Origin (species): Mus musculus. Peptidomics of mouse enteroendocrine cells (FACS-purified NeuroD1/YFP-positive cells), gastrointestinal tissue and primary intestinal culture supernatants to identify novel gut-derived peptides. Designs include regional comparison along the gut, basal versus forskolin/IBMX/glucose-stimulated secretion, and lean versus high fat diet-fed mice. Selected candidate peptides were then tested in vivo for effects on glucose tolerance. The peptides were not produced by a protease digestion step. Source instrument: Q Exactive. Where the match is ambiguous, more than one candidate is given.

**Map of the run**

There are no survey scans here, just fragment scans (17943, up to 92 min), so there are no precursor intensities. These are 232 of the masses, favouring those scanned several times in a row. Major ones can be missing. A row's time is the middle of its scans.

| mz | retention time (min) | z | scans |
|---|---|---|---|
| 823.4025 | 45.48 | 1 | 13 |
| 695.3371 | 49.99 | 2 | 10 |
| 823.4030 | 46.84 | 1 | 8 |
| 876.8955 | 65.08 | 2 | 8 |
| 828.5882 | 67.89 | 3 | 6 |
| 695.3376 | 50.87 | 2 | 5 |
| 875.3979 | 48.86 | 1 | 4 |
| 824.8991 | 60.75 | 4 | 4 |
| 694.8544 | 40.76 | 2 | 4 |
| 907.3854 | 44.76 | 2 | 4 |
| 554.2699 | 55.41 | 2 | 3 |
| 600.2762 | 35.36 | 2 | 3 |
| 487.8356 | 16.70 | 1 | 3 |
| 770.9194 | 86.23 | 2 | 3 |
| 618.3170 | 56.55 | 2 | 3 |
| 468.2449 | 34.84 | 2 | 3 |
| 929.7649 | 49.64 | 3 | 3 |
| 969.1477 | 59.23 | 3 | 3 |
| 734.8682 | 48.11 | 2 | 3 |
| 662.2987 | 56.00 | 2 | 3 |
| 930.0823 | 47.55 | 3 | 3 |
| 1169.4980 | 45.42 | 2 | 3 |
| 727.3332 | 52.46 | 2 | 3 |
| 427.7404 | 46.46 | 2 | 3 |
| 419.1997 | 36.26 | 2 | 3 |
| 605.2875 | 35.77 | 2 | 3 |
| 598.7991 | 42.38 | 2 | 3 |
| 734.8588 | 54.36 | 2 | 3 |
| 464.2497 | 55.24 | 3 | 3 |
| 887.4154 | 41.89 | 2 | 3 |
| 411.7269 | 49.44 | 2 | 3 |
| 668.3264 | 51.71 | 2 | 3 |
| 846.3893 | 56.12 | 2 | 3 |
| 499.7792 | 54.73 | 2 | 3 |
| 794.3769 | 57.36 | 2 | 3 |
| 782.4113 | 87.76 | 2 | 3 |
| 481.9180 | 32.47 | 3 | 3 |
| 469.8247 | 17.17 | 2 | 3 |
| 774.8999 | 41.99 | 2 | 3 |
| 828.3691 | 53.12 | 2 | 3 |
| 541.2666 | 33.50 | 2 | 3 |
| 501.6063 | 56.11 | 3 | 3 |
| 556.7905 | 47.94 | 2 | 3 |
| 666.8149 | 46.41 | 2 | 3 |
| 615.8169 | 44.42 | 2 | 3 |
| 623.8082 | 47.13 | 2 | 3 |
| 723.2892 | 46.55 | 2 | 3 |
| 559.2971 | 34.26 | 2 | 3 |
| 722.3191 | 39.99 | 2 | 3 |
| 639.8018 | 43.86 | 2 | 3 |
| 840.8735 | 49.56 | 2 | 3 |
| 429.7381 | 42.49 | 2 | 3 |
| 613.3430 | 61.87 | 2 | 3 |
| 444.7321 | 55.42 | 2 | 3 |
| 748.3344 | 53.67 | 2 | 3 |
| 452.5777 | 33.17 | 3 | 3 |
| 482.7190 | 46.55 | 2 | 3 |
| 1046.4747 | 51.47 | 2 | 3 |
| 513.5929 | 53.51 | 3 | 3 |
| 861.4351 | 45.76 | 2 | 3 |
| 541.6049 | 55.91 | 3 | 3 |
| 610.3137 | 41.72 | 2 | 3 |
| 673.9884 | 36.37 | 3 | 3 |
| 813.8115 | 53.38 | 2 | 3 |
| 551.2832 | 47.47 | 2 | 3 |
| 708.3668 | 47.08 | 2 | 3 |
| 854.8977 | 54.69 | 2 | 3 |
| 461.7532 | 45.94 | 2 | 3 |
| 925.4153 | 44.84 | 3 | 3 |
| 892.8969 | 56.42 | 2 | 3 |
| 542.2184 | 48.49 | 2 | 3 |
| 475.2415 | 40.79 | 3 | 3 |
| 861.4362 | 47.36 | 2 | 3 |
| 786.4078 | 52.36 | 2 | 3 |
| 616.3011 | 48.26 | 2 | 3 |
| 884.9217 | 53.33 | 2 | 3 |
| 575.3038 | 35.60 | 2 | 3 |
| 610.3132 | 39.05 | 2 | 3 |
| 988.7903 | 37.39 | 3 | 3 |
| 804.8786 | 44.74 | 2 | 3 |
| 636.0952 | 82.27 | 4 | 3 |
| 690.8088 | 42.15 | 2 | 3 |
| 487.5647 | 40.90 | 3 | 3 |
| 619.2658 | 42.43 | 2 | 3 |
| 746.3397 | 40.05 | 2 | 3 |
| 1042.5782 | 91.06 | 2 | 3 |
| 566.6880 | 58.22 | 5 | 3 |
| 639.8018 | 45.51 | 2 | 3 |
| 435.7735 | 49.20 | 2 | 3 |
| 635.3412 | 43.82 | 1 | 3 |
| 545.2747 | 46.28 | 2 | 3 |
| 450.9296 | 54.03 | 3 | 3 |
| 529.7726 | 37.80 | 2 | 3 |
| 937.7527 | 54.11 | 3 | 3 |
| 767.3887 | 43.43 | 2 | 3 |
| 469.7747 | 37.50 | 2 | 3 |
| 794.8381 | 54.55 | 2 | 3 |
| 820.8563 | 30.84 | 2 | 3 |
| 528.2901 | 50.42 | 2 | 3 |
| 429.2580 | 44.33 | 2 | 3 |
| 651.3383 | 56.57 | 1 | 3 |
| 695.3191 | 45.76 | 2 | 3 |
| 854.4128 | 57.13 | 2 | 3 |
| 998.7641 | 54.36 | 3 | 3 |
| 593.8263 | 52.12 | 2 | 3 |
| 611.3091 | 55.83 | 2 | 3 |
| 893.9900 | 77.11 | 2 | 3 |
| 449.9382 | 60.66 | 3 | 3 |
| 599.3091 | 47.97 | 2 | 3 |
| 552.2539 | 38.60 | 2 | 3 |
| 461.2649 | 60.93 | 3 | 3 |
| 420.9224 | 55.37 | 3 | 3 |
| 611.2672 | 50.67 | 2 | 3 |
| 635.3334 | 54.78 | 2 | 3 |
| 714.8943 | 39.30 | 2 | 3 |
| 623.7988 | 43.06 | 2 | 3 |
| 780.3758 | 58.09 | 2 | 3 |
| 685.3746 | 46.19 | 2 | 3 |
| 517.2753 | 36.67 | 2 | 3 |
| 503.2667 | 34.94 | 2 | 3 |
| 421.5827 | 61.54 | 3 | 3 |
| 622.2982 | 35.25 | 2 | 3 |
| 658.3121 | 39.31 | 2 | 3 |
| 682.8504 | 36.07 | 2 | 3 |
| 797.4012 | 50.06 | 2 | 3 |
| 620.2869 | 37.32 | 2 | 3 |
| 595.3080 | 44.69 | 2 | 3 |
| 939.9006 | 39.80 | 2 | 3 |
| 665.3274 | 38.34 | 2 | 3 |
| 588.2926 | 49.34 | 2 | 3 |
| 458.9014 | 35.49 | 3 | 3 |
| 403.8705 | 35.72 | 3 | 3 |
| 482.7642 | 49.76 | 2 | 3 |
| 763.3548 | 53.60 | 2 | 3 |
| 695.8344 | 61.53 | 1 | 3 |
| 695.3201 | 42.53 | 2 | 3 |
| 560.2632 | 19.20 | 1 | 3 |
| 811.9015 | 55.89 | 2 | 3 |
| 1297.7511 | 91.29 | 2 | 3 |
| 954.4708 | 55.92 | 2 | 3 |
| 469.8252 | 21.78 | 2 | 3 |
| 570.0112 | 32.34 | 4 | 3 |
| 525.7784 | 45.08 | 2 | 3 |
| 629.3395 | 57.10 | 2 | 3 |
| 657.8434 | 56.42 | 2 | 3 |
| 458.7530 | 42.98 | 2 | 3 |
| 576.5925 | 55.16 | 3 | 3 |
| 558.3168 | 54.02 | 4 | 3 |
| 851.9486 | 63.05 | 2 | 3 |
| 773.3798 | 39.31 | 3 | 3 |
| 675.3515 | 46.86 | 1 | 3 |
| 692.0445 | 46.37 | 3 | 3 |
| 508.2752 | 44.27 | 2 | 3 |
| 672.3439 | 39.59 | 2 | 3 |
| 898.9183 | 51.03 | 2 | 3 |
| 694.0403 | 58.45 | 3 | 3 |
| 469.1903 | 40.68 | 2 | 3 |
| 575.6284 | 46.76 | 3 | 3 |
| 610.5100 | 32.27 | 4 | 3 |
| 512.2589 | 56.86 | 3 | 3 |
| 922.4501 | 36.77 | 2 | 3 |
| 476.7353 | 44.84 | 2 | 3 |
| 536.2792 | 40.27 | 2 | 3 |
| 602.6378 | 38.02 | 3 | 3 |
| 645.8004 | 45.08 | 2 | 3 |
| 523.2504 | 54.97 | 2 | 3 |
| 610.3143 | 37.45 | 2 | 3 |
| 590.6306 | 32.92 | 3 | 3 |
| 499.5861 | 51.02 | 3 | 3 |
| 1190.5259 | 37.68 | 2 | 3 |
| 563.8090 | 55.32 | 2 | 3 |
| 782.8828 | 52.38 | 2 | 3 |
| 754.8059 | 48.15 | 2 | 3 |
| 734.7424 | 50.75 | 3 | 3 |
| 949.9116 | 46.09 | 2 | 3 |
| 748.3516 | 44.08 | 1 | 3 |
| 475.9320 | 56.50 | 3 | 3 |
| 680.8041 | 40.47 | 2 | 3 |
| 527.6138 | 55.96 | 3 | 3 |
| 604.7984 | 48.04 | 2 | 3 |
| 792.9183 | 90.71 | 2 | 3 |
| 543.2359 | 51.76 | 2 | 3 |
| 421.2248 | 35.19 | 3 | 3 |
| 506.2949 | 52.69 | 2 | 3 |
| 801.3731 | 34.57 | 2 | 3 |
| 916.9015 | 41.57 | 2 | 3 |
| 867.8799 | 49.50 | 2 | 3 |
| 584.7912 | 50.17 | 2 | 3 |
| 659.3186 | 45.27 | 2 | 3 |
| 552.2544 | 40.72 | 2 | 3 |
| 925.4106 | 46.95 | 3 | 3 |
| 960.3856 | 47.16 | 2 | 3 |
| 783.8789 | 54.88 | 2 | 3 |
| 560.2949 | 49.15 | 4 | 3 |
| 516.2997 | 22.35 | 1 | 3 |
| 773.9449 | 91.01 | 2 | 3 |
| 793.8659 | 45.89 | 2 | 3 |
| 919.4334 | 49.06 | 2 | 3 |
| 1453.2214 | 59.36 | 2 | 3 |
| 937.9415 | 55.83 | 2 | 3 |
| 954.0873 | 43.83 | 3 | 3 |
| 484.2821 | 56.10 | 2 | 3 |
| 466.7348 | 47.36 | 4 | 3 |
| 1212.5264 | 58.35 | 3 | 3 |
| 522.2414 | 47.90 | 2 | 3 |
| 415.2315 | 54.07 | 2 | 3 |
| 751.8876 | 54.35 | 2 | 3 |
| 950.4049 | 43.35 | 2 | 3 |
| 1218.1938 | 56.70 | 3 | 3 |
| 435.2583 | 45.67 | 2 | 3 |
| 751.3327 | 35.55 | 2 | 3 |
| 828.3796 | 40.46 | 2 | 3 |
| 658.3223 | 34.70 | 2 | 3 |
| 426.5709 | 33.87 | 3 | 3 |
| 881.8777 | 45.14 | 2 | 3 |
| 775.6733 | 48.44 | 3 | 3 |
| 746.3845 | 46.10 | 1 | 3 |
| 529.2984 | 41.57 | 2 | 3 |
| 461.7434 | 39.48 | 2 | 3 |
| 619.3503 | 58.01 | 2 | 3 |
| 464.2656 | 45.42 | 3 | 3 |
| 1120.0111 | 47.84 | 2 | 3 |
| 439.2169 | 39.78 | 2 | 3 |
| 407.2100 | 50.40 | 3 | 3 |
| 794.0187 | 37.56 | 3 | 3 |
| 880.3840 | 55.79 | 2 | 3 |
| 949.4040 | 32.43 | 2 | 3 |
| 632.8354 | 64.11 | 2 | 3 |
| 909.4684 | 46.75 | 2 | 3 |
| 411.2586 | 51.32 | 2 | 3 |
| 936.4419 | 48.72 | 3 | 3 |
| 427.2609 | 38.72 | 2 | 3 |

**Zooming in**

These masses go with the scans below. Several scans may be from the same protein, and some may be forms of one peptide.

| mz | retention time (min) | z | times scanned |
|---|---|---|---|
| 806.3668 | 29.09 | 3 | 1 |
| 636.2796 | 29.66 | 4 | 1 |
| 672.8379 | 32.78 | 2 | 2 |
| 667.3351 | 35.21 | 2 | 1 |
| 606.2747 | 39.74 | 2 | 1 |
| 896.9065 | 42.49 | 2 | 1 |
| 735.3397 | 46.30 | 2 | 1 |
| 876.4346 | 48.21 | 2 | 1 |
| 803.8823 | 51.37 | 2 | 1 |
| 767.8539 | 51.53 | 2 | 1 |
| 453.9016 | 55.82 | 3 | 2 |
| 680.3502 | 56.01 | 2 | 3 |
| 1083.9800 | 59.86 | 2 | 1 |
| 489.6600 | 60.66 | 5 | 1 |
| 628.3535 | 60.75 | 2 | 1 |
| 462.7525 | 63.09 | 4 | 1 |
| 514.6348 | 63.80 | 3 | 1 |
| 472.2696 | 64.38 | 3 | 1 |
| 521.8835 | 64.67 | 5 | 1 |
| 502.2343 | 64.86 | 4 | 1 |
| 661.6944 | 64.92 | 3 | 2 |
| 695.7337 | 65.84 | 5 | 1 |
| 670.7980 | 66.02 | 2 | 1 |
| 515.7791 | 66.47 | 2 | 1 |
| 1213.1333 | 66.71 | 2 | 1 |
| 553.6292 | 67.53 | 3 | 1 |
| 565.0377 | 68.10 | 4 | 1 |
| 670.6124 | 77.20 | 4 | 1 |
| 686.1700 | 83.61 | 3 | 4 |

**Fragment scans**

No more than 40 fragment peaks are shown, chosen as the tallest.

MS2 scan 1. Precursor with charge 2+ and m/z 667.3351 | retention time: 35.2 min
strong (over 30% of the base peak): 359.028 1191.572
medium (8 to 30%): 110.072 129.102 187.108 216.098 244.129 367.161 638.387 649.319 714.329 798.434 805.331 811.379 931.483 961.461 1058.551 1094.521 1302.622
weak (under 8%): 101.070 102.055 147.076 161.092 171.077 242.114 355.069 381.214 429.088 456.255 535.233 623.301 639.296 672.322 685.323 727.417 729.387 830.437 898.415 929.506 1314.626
Candidate peptides: unknown

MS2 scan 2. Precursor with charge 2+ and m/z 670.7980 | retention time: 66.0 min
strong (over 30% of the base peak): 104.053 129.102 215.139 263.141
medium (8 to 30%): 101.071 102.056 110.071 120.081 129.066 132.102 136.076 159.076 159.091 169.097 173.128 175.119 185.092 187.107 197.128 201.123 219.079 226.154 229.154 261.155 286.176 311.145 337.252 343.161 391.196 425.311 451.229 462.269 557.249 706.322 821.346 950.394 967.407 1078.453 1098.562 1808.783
Candidate peptides:
1. MSMKEVDEQML | high, 99%
Protein: Tubulin beta-4B chain (Tubb4b, P68372) (or a close relative)
Peaks accounted for:
imm(Q) 101.071
imm(E) 102.056
imm(M) 104.053
y(1) 132.102
b(2) 219.079
y(2) 263.141
y(3) 391.196
b(6) 706.322
b(7) 821.346
b(8) 950.394
b(9) 1078.453

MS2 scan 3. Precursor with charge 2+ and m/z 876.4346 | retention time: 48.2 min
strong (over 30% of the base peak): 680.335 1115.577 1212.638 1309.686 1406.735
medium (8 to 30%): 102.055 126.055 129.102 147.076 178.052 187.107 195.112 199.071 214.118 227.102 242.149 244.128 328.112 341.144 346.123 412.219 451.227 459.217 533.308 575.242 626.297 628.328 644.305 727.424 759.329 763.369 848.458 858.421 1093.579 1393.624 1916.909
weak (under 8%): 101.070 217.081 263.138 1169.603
Candidate peptides:
1. [+42.0106]-SSEPPPPPLQPPTHQT | fairly high, 90%
Protein: Calcium-regulated heat stable protein 1 (Carhsp1, Q9CR86)
Peaks accounted for:
imm(Q) 101.070
a(1) 102.055
int PP 195.112
b(2)-H2O 199.071
b(2) 217.081
int EP 227.102
int LQ 242.149
b(3)-H2O 328.112
b(3) 346.123
int PPPLQ 533.308
y(6) 680.335
y(10) 1115.577
y(11) 1212.638
y(12) 1309.686
y(13) 1406.735

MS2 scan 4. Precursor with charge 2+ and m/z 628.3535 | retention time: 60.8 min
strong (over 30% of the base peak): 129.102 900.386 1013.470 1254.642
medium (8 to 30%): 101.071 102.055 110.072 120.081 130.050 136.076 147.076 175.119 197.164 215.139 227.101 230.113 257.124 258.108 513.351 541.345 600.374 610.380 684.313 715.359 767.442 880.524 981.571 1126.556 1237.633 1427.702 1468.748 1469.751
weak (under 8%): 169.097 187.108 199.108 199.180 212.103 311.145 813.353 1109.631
Candidate peptides:
1. RALTVPELTQQ | high, 99%
Protein: Tubulin beta-4B chain (Tubb4b, P68372) (or a close relative)
Peaks accounted for:
imm(Q) 101.071
imm(E) 102.055
y(1)-NH3 130.050
y(1) 147.076
y(2)-H2O 257.124
y(2)-NH3 258.108
a(5) 513.351
b(5) 541.345
y(6) 715.359
b(7) 767.442
b(8) 880.524
b(9) 981.571
b(10) 1109.631

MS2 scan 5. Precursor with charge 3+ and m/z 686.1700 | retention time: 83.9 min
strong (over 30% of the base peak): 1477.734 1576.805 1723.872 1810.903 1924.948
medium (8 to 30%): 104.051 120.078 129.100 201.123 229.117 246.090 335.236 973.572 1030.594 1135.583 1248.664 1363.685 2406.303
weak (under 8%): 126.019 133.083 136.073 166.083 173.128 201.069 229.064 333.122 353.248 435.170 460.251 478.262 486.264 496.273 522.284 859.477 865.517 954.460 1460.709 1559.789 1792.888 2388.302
Candidate peptides: unassigned

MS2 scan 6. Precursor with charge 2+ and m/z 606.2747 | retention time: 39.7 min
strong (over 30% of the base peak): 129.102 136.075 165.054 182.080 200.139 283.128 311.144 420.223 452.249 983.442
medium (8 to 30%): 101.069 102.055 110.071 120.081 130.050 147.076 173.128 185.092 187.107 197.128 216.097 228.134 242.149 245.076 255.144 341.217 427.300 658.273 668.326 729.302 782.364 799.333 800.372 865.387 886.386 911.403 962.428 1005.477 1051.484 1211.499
Candidate peptides:
1. QLVENTDETY | high, 99%
Protein: Tubulin beta-4B chain (Tubb4b, P68372) (or a close relative)
Peaks accounted for:
a(1) 101.069
imm(E) 102.055
imm(Y) 136.075
y(1) 182.080
b(2) 242.149
y(2) 283.128
b(3) 341.217
b(4)-H2O 452.249
b(6)-NH3 668.326
b(7)-H2O 782.364
b(7) 800.372
b(8)-H2O 911.403

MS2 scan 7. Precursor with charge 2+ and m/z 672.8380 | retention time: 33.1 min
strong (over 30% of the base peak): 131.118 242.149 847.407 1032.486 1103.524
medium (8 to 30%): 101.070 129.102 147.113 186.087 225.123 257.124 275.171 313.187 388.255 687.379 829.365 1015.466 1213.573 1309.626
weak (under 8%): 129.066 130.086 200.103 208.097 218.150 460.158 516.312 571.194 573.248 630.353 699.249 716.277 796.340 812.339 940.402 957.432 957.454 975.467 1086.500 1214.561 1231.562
Candidate peptides:
1. IQAGQC[+57.0215]GNQIGAK | low, 50%
2. LQAGQC[+57.0215]GNQIGAK | low, 50%
These differ only by I and L, which have the same mass.
Protein: Tubulin beta-4B chain (Tubb4b, P68372) (or a close relative)
Peaks accounted for (first sequence):
imm(Q) 101.070
int AG 129.066
y(1)-H2O 129.102
y(1)-NH3 130.086
y(1) 147.113
int GQ 186.087
int QA 200.103
y(2) 218.150
b(2)-NH3 225.123
b(2) 242.149
int QAG 257.124
y(3) 275.171
b(3) 313.187
y(4) 388.255
int QC[+57.0215]GN 460.158
y(5) 516.312
y(6) 630.353
y(7) 687.379
b(8)-NH3 812.339
b(8) 829.365
y(8) 847.407
y(9) 975.467
y(10)-NH3 1015.466
y(10) 1032.486
y(11)-NH3 1086.500
y(11) 1103.524
y(12)-NH3 1214.561

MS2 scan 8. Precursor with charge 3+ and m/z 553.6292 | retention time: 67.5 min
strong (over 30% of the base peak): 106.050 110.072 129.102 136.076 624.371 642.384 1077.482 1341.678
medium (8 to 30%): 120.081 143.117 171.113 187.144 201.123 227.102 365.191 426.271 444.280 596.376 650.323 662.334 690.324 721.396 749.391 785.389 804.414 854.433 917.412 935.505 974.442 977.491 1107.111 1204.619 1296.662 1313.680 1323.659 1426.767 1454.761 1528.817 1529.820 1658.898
Candidate peptides:
1. KLTTPTYGDLNHLVS | high, 99%
Protein: Tubulin beta-4B chain (Tubb4b, P68372) (or a close relative)
Peaks accounted for:
y(1) 106.050
imm(H) 110.072
imm(Y) 136.076
int LNH 365.191
b(4)-H2O 426.271
b(4) 444.280
b(6)-H2O 624.371
b(6) 642.384
b(12)-H2O++ 662.334
y(8) 854.433
b(9) 977.491
b(11) 1204.619
a(12) 1313.680
b(12)-H2O 1323.659
b(12) 1341.678
a(13) 1426.767
b(13) 1454.761

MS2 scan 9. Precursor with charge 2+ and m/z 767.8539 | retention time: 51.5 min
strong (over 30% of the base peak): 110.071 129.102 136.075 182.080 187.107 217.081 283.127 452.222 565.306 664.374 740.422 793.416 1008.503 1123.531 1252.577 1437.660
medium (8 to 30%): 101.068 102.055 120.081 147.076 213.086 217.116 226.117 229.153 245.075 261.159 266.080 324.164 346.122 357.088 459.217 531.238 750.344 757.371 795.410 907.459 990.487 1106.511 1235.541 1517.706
Compared with scan 6, the neutral mass is about 323.16 Da heavier. Shared peaks include that scan's y(1) and y(2). Shifted by that mass: scan 6's b(2) to 565.306 (b(5) here), b(3) to 664.374 (b(6) here), b(7) to 1123.531 (b(10) here).
Candidate peptides:
1. SVHQLVENTDETY | high, 99%
Protein: Tubulin beta-4B chain (Tubb4b, P68372) (or a close relative)
Peaks accounted for:
imm(E) 102.055
imm(H) 110.071
imm(Y) 136.075
y(1) 182.080
b(2) 187.107
int TD 217.081
int DE 245.075
y(2) 283.127
b(3) 324.164
int TDE 346.122
b(4) 452.222
b(5) 565.306
b(6) 664.374
b(7) 793.416
b(8) 907.459
b(9)-H2O 990.487
b(9) 1008.503
b(10)-NH3 1106.511
b(10) 1123.531
b(11)-NH3 1235.541
b(11) 1252.577

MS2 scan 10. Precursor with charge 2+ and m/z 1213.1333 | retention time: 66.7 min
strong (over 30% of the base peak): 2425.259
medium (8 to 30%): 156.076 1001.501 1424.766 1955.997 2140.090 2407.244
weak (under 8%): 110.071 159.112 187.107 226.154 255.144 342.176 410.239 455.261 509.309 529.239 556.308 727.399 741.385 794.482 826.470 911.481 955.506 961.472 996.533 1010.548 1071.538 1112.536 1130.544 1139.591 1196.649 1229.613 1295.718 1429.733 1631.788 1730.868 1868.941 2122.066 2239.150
Candidate peptides:
1. SVVPSPKVSDTVVEPYNATLSVH | high, 99%
Protein: Tubulin beta-4B chain (Tubb4b, P68372) (or a close relative)
Peaks accounted for:
imm(H) 110.071
y(1) 156.076
a(2) 159.112
b(2) 187.107
int PK 226.154
y(2) 255.144
y(3) 342.176
int PSPK 410.239
y(4) 455.261
int PSPKV 509.309
y(5) 556.308
y(7) 741.385
b(8) 794.482
b(10) 996.533
y(9) 1001.501
y(10)-H2O 1112.536
y(10) 1130.544
b(12) 1196.649
y(11) 1229.613
b(13) 1295.718
b(14) 1424.766
y(13) 1429.733
y(15) 1631.788
y(16) 1730.868
y(18) 1955.997
y(20)-H2O 2122.066
y(20) 2140.090
y(21) 2239.150
precursor 2425.259

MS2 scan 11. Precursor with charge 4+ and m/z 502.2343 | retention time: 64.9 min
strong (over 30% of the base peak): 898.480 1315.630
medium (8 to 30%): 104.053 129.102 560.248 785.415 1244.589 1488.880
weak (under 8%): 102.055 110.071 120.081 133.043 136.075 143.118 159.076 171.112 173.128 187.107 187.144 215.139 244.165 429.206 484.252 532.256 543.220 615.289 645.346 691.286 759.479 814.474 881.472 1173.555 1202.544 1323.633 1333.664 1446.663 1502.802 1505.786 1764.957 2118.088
Candidate peptides:
1. DAKNMMAAC[+57.0215]DPRHGRYL | fairly high, 90%
Protein: Tubulin beta-4B chain (Tubb4b, P68372) (or a close relative)
Peaks accounted for:
imm(M) 104.053
imm(H) 110.071
imm(C(cam)) 133.043
imm(Y) 136.075
a(2) 159.076
b(4) 429.206
a(5) 532.256
b(5)-NH3 543.220
b(5) 560.248
y(5) 645.346
b(6) 691.286
y(7)-NH3 881.472
y(9) 1173.555
y(10) 1244.589
y(11) 1315.630
y(12) 1446.663

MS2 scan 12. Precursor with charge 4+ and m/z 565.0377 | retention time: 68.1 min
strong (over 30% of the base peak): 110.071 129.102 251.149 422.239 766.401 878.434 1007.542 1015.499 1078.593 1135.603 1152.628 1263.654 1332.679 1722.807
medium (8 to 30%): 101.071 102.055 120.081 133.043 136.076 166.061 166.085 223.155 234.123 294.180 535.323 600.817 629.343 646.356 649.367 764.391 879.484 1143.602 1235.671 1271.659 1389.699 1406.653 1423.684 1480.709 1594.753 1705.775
Candidate peptides:
1. MREIVHIQAGQC[+57.0215]GNQIGAKF | low, 50%
2. MREIVHLQAGQC[+57.0215]GNQIGAKF | low, 50%
These differ only by I and L, which have the same mass.
Protein: Tubulin beta-4B chain (Tubb4b, P68372) (or a close relative)
Peaks accounted for (first sequence):
imm(Q) 101.071
imm(E) 102.055
imm(H) 110.071
imm(F) 120.081
imm(C(cam)) 133.043
y(1) 166.085
int HI-CO 223.155
int HI 251.149
y(2) 294.180
y(4) 422.239
y(5) 535.323
b(5) 629.343
y(6)-NH3 646.356
b(6) 766.401
b(7) 879.484
b(8) 1007.542
b(10) 1135.603
a(11) 1235.671
b(11) 1263.654
b(12)-NH3 1406.653
b(12) 1423.684
b(13) 1480.709
b(14) 1594.753
b(15)-NH3 1705.775
b(15) 1722.807

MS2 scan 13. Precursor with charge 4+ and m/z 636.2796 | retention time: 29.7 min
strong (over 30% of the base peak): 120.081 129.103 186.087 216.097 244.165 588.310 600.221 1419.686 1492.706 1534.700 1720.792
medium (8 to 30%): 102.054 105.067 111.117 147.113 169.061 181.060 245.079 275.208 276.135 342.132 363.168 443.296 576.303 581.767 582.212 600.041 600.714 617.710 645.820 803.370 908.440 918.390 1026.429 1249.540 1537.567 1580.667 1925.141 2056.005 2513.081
Candidate peptides:
1. SQFQESDDADEDYGRDSGPPAKK | high, 99%
Protein: Nuclear ubiquitous casein and cyclin-dependent kinase substrate 1 (Nucks1, Q80XU3)
Peaks accounted for:
imm(E) 102.054
imm(F) 120.081
y(1)-H2O 129.103
y(1) 147.113
b(2) 216.097
y(2) 275.208
int QF 276.135
b(3) 363.168
y(4) 443.296
y(11)++ 588.310
y(12)++ 645.820
y(15)++ 803.370
y(17)++ 918.390
y(19)++ 1026.429
y(13) 1419.686
y(14) 1534.700
y(16) 1720.792

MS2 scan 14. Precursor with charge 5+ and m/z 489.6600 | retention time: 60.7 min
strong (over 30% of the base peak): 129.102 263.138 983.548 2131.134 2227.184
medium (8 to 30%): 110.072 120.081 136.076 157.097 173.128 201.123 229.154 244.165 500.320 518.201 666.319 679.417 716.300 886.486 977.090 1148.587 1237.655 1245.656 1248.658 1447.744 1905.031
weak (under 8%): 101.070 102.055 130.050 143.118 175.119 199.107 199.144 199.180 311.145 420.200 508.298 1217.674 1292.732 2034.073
Candidate peptides:
1. [+42.0106]-SSPPEGKLETKAGHPPAVKAGGMR | fairly high, 90%
Protein: Death-associated protein 1 (Dap, Q91XC8)
Peaks accounted for:
a(1) 102.055
imm(H) 110.072
b(1) 130.050
y(1) 175.119
y(4) 420.200
y(9) 886.486
y(10) 983.548
y(13) 1248.658
y(19) 1905.031
y(20) 2034.073
y(21) 2131.134

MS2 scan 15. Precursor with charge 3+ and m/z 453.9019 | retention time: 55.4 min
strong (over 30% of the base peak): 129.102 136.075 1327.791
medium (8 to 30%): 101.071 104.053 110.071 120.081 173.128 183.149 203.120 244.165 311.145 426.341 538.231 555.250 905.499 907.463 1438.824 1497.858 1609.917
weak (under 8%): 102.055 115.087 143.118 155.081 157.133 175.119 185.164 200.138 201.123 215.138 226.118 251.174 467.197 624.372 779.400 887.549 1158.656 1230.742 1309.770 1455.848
Candidate peptides:
1. KLTTPTYGDLNH | low, 60%
Protein: Tubulin beta-4B chain (Tubb4b, P68372) (or a close relative), if the peptide is right
Peaks accounted for:
imm(H) 110.071
imm(Y) 136.075
y(5)-NH3 538.231
y(5) 555.250
b(6)-H2O 624.372

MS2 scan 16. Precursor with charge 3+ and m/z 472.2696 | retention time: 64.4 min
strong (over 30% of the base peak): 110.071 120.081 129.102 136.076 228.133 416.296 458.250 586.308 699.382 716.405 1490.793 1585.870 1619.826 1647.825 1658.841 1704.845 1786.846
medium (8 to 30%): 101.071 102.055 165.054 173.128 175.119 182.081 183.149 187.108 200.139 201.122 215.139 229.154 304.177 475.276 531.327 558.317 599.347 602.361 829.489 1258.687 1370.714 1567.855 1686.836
Candidate peptides:
1. RFPGQLNADLRK | high, 99%
Protein: Tubulin beta-4B chain (Tubb4b, P68372) (or a close relative)
Peaks accounted for:
imm(Q) 101.071
imm(F) 120.081
y(1)-H2O 129.102
y(3)-NH3++ 200.139
b(3)++ 201.122
b(2) 304.177
y(3) 416.296
b(4) 458.250
y(4) 531.327
a(5) 558.317
b(5) 586.308
y(5) 602.361
y(6) 716.405
y(7) 829.489
y(11) 1258.687

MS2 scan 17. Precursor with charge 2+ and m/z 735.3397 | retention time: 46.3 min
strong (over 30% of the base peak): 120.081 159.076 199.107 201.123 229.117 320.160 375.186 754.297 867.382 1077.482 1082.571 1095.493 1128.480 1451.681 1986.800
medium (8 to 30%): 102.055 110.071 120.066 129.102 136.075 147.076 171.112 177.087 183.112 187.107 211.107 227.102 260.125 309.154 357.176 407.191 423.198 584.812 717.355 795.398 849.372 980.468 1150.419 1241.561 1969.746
Candidate peptides:
1. EVISDEHGIDPTGT | high, 99%
Protein: Tubulin beta-4B chain (Tubb4b, P68372) (or a close relative)
Peaks accounted for:
a(1) 102.055
imm(H) 110.071
y(1) 120.066
y(2)-H2O 159.076
int GI 171.112
y(2) 177.087
int PT 199.107
a(2) 201.123
b(2)-H2O 211.107
b(2) 229.117
y(3)-H2O 260.125
y(4)-H2O 357.176
y(4) 375.186
int HGID 423.198
b(8)-H2O 849.372
b(8) 867.382
b(9) 980.468
b(10)-H2O 1077.482
b(10) 1095.493
y(11) 1128.480
y(12) 1241.561

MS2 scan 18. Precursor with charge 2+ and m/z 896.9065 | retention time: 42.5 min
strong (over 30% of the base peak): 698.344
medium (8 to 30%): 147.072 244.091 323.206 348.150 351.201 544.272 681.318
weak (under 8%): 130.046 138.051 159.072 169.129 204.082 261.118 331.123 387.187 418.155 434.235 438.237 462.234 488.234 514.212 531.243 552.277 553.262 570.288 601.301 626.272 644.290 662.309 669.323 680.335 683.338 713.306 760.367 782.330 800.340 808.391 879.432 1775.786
Candidate peptides:
1. SALDSTSSSMQPGPVSNQ | fairly high, 90%
Protein: AN1-type zinc finger protein 6 (Zfand6, Q9DCH6)
Peaks accounted for:
y(2)-NH3 244.091
y(2) 261.118
y(3)-NH3 331.123
y(3) 348.150
int PGPV 351.201
b(4) 387.187
int PGPVS 438.237
y(5) 544.272
int PGPVSN 552.277
y(6) 601.301
b(7)-H2O 644.290
y(7)-H2O 680.335
y(7)-NH3 681.318
y(7) 698.344
y(8)-H2O 808.391

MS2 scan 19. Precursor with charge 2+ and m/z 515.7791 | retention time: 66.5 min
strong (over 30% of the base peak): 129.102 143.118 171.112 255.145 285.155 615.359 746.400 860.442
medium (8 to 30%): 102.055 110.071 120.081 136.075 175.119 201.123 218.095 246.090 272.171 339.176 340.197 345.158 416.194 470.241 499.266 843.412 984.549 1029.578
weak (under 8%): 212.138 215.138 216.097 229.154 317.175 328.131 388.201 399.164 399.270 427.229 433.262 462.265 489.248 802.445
Candidate peptides:
1. AVNMVPFPR | fairly high, 95%
Protein: Tubulin beta-4B chain (Tubb4b, P68372) (or a close relative)
Peaks accounted for:
imm(F) 120.081
a(2) 143.118
b(2) 171.112
y(1) 175.119
int NM-CO 218.095
int NM 246.090
y(2)-NH3 255.145
y(2) 272.171
b(3) 285.155
int VNM 345.158
a(4) 388.201
b(4)-NH3 399.164
b(4) 416.194
y(4)-NH3 499.266
y(5) 615.359
y(6) 746.400
y(7)-NH3 843.412
y(7) 860.442

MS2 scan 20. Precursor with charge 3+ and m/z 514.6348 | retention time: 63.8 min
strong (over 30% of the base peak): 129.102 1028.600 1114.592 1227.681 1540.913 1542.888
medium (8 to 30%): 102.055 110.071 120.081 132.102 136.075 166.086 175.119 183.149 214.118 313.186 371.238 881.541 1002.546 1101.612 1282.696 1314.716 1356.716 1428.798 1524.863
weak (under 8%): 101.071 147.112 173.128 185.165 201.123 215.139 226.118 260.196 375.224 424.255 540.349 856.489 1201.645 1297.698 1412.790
Candidate peptides:
1. KVNVVEQEKIDKL | fairly high, 90%
Protein: Alpha-enolase (Eno1, P17182)
Peaks accounted for:
imm(Q) 101.071
imm(E) 102.055
y(1) 132.102
y(2) 260.196
y(3) 375.224
b(4)-NH3 424.255
b(5) 540.349
y(8) 1002.546
y(9) 1101.612
b(11) 1282.696
y(11)-NH3 1297.698
y(11) 1314.716

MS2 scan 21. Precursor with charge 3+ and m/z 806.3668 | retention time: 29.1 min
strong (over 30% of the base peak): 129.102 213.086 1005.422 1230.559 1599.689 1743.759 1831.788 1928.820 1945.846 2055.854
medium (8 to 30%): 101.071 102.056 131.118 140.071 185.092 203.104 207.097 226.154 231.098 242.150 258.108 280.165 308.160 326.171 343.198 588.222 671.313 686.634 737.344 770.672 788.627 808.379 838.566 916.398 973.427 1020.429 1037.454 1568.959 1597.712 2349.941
Candidate peptides:
1. ETLQNSEQEQPKPNTGKDC[+57.0215]VD | fairly high, 90%
Protein: Leucine-rich repeat flightless-interacting protein 1 (Lrrfip1, Q3UZ39)
Peaks accounted for:
imm(Q) 101.071
a(1) 102.056
a(2) 203.104
b(2)-H2O 213.086
int PK 226.154
b(2) 231.098
int LQ 242.150
int EQ 258.108
b(3)-H2O 326.171
int TLQ 343.198
y(12)-NH3++ 671.313
y(14)++ 808.379
y(16)++ 916.398
y(17)++ 973.427
y(9) 1005.422
y(18)++ 1037.454
y(11) 1230.559
y(14)-H2O 1597.712
y(16) 1831.788
y(17)-NH3 1928.820
y(17) 1945.846
y(18)-H2O 2055.854

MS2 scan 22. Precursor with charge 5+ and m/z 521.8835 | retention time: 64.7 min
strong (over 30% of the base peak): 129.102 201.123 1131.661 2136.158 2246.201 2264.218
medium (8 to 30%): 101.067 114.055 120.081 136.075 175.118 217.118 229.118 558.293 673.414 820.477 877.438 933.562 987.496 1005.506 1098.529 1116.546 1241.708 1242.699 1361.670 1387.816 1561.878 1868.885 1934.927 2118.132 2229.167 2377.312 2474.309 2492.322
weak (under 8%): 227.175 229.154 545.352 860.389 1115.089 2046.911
Candidate peptides:
1. [+42.0106]-ADIQTERAYQKQPTIFQNKKR | high, 99%
Protein: Small ribosomal subunit protein uS17 (Rps11, P62281)
Peaks accounted for:
b(1) 114.055
imm(F) 120.081
imm(Y) 136.075
y(1) 175.118
int DI-CO 201.123
int DI 229.118
y(4) 545.352
y(5) 673.414
y(6) 820.477
y(7) 933.562
y(9) 1131.661
y(10)-H2O 1241.708
y(10)-NH3 1242.699
y(11) 1387.816
y(17)-H2O 2118.132
y(17) 2136.158
y(18)-H2O 2246.201
y(18) 2264.218
y(19) 2377.312
y(20)-H2O 2474.309
y(20) 2492.322

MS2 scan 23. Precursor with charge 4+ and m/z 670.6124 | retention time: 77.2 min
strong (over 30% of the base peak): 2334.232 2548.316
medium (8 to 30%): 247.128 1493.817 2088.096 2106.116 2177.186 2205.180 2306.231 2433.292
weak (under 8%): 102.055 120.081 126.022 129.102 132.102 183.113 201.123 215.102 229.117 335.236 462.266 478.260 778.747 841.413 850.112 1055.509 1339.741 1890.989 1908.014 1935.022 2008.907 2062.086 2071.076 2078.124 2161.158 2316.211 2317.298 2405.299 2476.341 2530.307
Candidate peptides:
1. [+42.0106]-SILRIHAREIFDSRGNPTVEVDL | fairly high, 90%
Protein: Alpha-enolase (Eno1, P17182)
Peaks accounted for:
a(1) 102.055
imm(F) 120.081
y(1) 132.102
int TV-H2O 183.113
int TV 201.123
int VD 215.102
y(2)-H2O 229.117
y(2) 247.128
b(20)+++ 778.747
b(22)+++ 850.112
b(12) 1493.817
b(16)-NH3 1890.989
b(16) 1908.014
a(18) 2078.124
b(18)-H2O 2088.096
b(18) 2106.116
a(19) 2177.186
b(19) 2205.180
a(20) 2306.231
b(20)-H2O 2316.211
b(20) 2334.232
a(21) 2405.299
b(21) 2433.292
b(22)-H2O 2530.307
b(22) 2548.316

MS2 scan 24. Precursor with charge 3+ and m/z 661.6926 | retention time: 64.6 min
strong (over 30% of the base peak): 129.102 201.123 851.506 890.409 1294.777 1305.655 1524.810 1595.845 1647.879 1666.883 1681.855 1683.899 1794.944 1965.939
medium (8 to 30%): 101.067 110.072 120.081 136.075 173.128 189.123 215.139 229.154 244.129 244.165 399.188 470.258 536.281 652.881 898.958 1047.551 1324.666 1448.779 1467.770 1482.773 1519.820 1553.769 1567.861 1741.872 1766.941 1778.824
Candidate peptides:
1. ISGVIARGDKDFPPAAAQVA | fairly high, 90%
Protein: Death-associated protein 1 (Dap, Q91XC8)
Peaks accounted for:
imm(F) 120.081
a(2) 173.128
y(2) 189.123
b(2) 201.123
int SGV 244.129
int PPAAAQ 536.281
b(15) 1524.810
a(16) 1567.861
b(16) 1595.845
b(17) 1666.883
a(18) 1766.941
b(18) 1794.944

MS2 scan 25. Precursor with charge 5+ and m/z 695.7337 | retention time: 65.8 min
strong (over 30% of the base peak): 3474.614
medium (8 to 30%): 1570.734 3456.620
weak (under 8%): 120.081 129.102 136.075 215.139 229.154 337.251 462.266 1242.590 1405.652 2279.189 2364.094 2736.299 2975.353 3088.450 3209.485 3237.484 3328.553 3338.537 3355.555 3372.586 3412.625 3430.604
Candidate peptides: not identified

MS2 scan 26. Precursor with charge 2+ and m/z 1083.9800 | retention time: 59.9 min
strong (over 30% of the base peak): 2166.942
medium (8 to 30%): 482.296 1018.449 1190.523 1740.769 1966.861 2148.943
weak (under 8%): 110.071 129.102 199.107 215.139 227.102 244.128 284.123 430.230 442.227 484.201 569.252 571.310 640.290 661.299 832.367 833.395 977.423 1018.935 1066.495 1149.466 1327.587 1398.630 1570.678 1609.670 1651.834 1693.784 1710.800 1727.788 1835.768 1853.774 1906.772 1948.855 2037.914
Candidate peptides:
1. [+42.0106]-SAPEGLGDAHGDADRGDLSGDL | high, 99%
Protein: Acyl-coenzyme A thioesterase 8 (Acot8, P58137)
Peaks accounted for:
imm(H) 110.071
int PEG 284.123
b(5) 484.201
int PEGLGD 569.252
b(17)++ 832.367
b(10) 977.423
b(21)++ 1018.449
b(12) 1149.466
y(12) 1190.523
y(13) 1327.587
y(14) 1398.630
y(16) 1570.678
y(18) 1740.769
y(20)-H2O 1948.855
y(20) 1966.861
y(21) 2037.914
precursor 2166.942

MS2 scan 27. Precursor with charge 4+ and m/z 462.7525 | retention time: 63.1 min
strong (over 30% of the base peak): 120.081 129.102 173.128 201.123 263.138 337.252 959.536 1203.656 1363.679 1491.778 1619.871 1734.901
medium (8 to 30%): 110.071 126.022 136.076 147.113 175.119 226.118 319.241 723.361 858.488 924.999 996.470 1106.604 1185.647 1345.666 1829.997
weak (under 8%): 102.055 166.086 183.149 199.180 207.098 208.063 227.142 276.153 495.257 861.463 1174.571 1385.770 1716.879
Candidate peptides:
1. IDKKC[+57.0215]PFTGNVSIRGR | high, 99%
Protein: Small ribosomal subunit protein uS17 (Rps11, P62281)
Peaks accounted for:
imm(F) 120.081
y(1) 175.119
a(2) 201.123
y(8) 858.488
y(9) 959.536
y(10) 1106.604
y(11)-H2O 1185.647
y(11) 1203.656
y(12)-H2O 1345.666
y(12) 1363.679
y(13) 1491.778
y(14) 1619.871
y(15)-H2O 1716.879
y(15) 1734.901

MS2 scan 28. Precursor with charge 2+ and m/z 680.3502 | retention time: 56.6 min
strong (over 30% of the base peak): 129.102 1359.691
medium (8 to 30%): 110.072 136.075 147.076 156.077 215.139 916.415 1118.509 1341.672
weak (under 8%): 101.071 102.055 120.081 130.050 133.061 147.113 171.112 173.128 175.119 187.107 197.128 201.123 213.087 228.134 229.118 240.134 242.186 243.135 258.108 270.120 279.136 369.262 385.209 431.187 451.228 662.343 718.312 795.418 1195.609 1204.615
Candidate peptides:
1. KLTTPTYGDLNH | fairly high, 90%
Protein: Tubulin beta-4B chain (Tubb4b, P68372) (or a close relative)
Peaks accounted for:
imm(H) 110.072
imm(Y) 136.075
y(1) 156.077
b(2) 242.186
y(2) 270.120
y(6) 718.312
y(8) 916.415
y(10) 1118.509
b(11) 1204.615
precursor 1359.691

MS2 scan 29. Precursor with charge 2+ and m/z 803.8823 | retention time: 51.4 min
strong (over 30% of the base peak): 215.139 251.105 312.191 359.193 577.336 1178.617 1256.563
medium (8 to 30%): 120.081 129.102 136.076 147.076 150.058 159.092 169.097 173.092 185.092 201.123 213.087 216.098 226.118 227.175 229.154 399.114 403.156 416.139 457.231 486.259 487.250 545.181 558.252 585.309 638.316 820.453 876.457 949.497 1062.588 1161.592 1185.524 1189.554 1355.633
Candidate peptides:
1. [+42.0106]-SDNGELEDKPPAPPV | high, 99%
Protein: Serine/threonine-protein kinase PAK 2 (Pak2, Q8CIN4)
Peaks accounted for:
y(2) 215.139
y(3) 312.191
b(4)-NH3 399.114
b(4) 416.139
b(5) 545.181
y(6) 577.336
y(8) 820.453
y(9) 949.497
y(10) 1062.588

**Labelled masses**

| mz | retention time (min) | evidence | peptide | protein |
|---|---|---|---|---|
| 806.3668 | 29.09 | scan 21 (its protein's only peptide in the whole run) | ETLQNSEQEQPKPNTGKDC[+57.0215]VD | Lrrfip1 (rests on one peptide) |
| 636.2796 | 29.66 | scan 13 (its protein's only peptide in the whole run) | SQFQESDDADEDYGRDSGPPAKK | Nucks1 (rests on one peptide) |
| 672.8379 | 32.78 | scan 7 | IQAGQC[+57.0215]GNQIGAK (I or L uncertain) | Tubb4b (or a close relative) |
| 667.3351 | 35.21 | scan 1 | unassigned | - |
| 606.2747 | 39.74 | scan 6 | QLVENTDETY | Tubb4b (or a close relative) |
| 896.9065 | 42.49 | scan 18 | SALDSTSSSMQPGPVSNQ | Zfand6 |
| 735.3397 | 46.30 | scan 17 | EVISDEHGIDPTGT | Tubb4b (or a close relative) |
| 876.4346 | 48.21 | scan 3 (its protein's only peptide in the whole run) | [+42.0106]-SSEPPPPPLQPPTHQT | Carhsp1 (rests on one peptide) |
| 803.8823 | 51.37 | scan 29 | [+42.0106]-SDNGELEDKPPAPPV | Pak2 |
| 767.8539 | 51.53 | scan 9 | SVHQLVENTDETY | Tubb4b (or a close relative) |
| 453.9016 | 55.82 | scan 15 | KLTTPTYGDLNH (uncertain) | Tubb4b (or a close relative), if the peptide is right |
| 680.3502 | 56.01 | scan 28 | KLTTPTYGDLNH | Tubb4b (or a close relative) |
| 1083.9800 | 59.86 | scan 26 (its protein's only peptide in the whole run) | [+42.0106]-SAPEGLGDAHGDADRGDLSGDL | Acot8 (rests on one peptide) |
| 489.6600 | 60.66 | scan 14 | [+42.0106]-SSPPEGKLETKAGHPPAVKAGGMR | Dap |
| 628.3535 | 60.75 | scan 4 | RALTVPELTQQ | Tubb4b (or a close relative) |
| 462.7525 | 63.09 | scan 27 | IDKKC[+57.0215]PFTGNVSIRGR | Rps11 |
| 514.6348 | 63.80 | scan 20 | KVNVVEQEKIDKL | Eno1 |
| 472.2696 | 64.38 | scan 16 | RFPGQLNADLRK | Tubb4b (or a close relative) |
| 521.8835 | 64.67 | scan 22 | [+42.0106]-ADIQTERAYQKQPTIFQNKKR | Rps11 |
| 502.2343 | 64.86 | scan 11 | DAKNMMAAC[+57.0215]DPRHGRYL | Tubb4b (or a close relative) |
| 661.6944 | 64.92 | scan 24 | ISGVIARGDKDFPPAAAQVA | Dap |
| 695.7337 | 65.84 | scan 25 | unassigned | - |
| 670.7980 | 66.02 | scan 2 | MSMKEVDEQML | Tubb4b (or a close relative) |
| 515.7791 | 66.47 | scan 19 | AVNMVPFPR | Tubb4b (or a close relative) |
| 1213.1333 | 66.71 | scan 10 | SVVPSPKVSDTVVEPYNATLSVH | Tubb4b (or a close relative) |
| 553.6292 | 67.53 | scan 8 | KLTTPTYGDLNHLVS | Tubb4b (or a close relative) |
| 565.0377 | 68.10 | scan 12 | MREIVHIQAGQC[+57.0215]GNQIGAKF (I or L uncertain) | Tubb4b (or a close relative) |
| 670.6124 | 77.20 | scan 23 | [+42.0106]-SILRIHAREIFDSRGNPTVEVDL | Eno1 |
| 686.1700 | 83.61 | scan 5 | unassigned | - |

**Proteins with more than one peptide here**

- Scans 2, 4, 6, 7, 8, 9, 10, 11, 12, 16, 17, 19 and 28: 13 peptides of Tubulin beta-4B chain (Tubb4b, P68372). These scans cover residues 1-20, 22-35, 168-200, 216-230, 241-252, 254-262, 282-292, 295-311 and 321-331 of its 445 residues. Each could also come from a close relative. Scan 15 may belong here too.
- Scans 14 and 24: 2 peptides of Death-associated protein 1 (Dap, Q91XC8). These scans cover residues 2-25 and 59-78 of its 102 residues.
- Scans 20 and 23: 2 peptides of Alpha-enolase (Eno1, P17182). These scans cover residues 2-24 and 81-93 of its 434 residues.
- Scans 22 and 27: 2 peptides of Small ribosomal subunit protein uS17 (Rps11, P62281). These scans cover residues 2-22 and 56-71 of its 158 residues.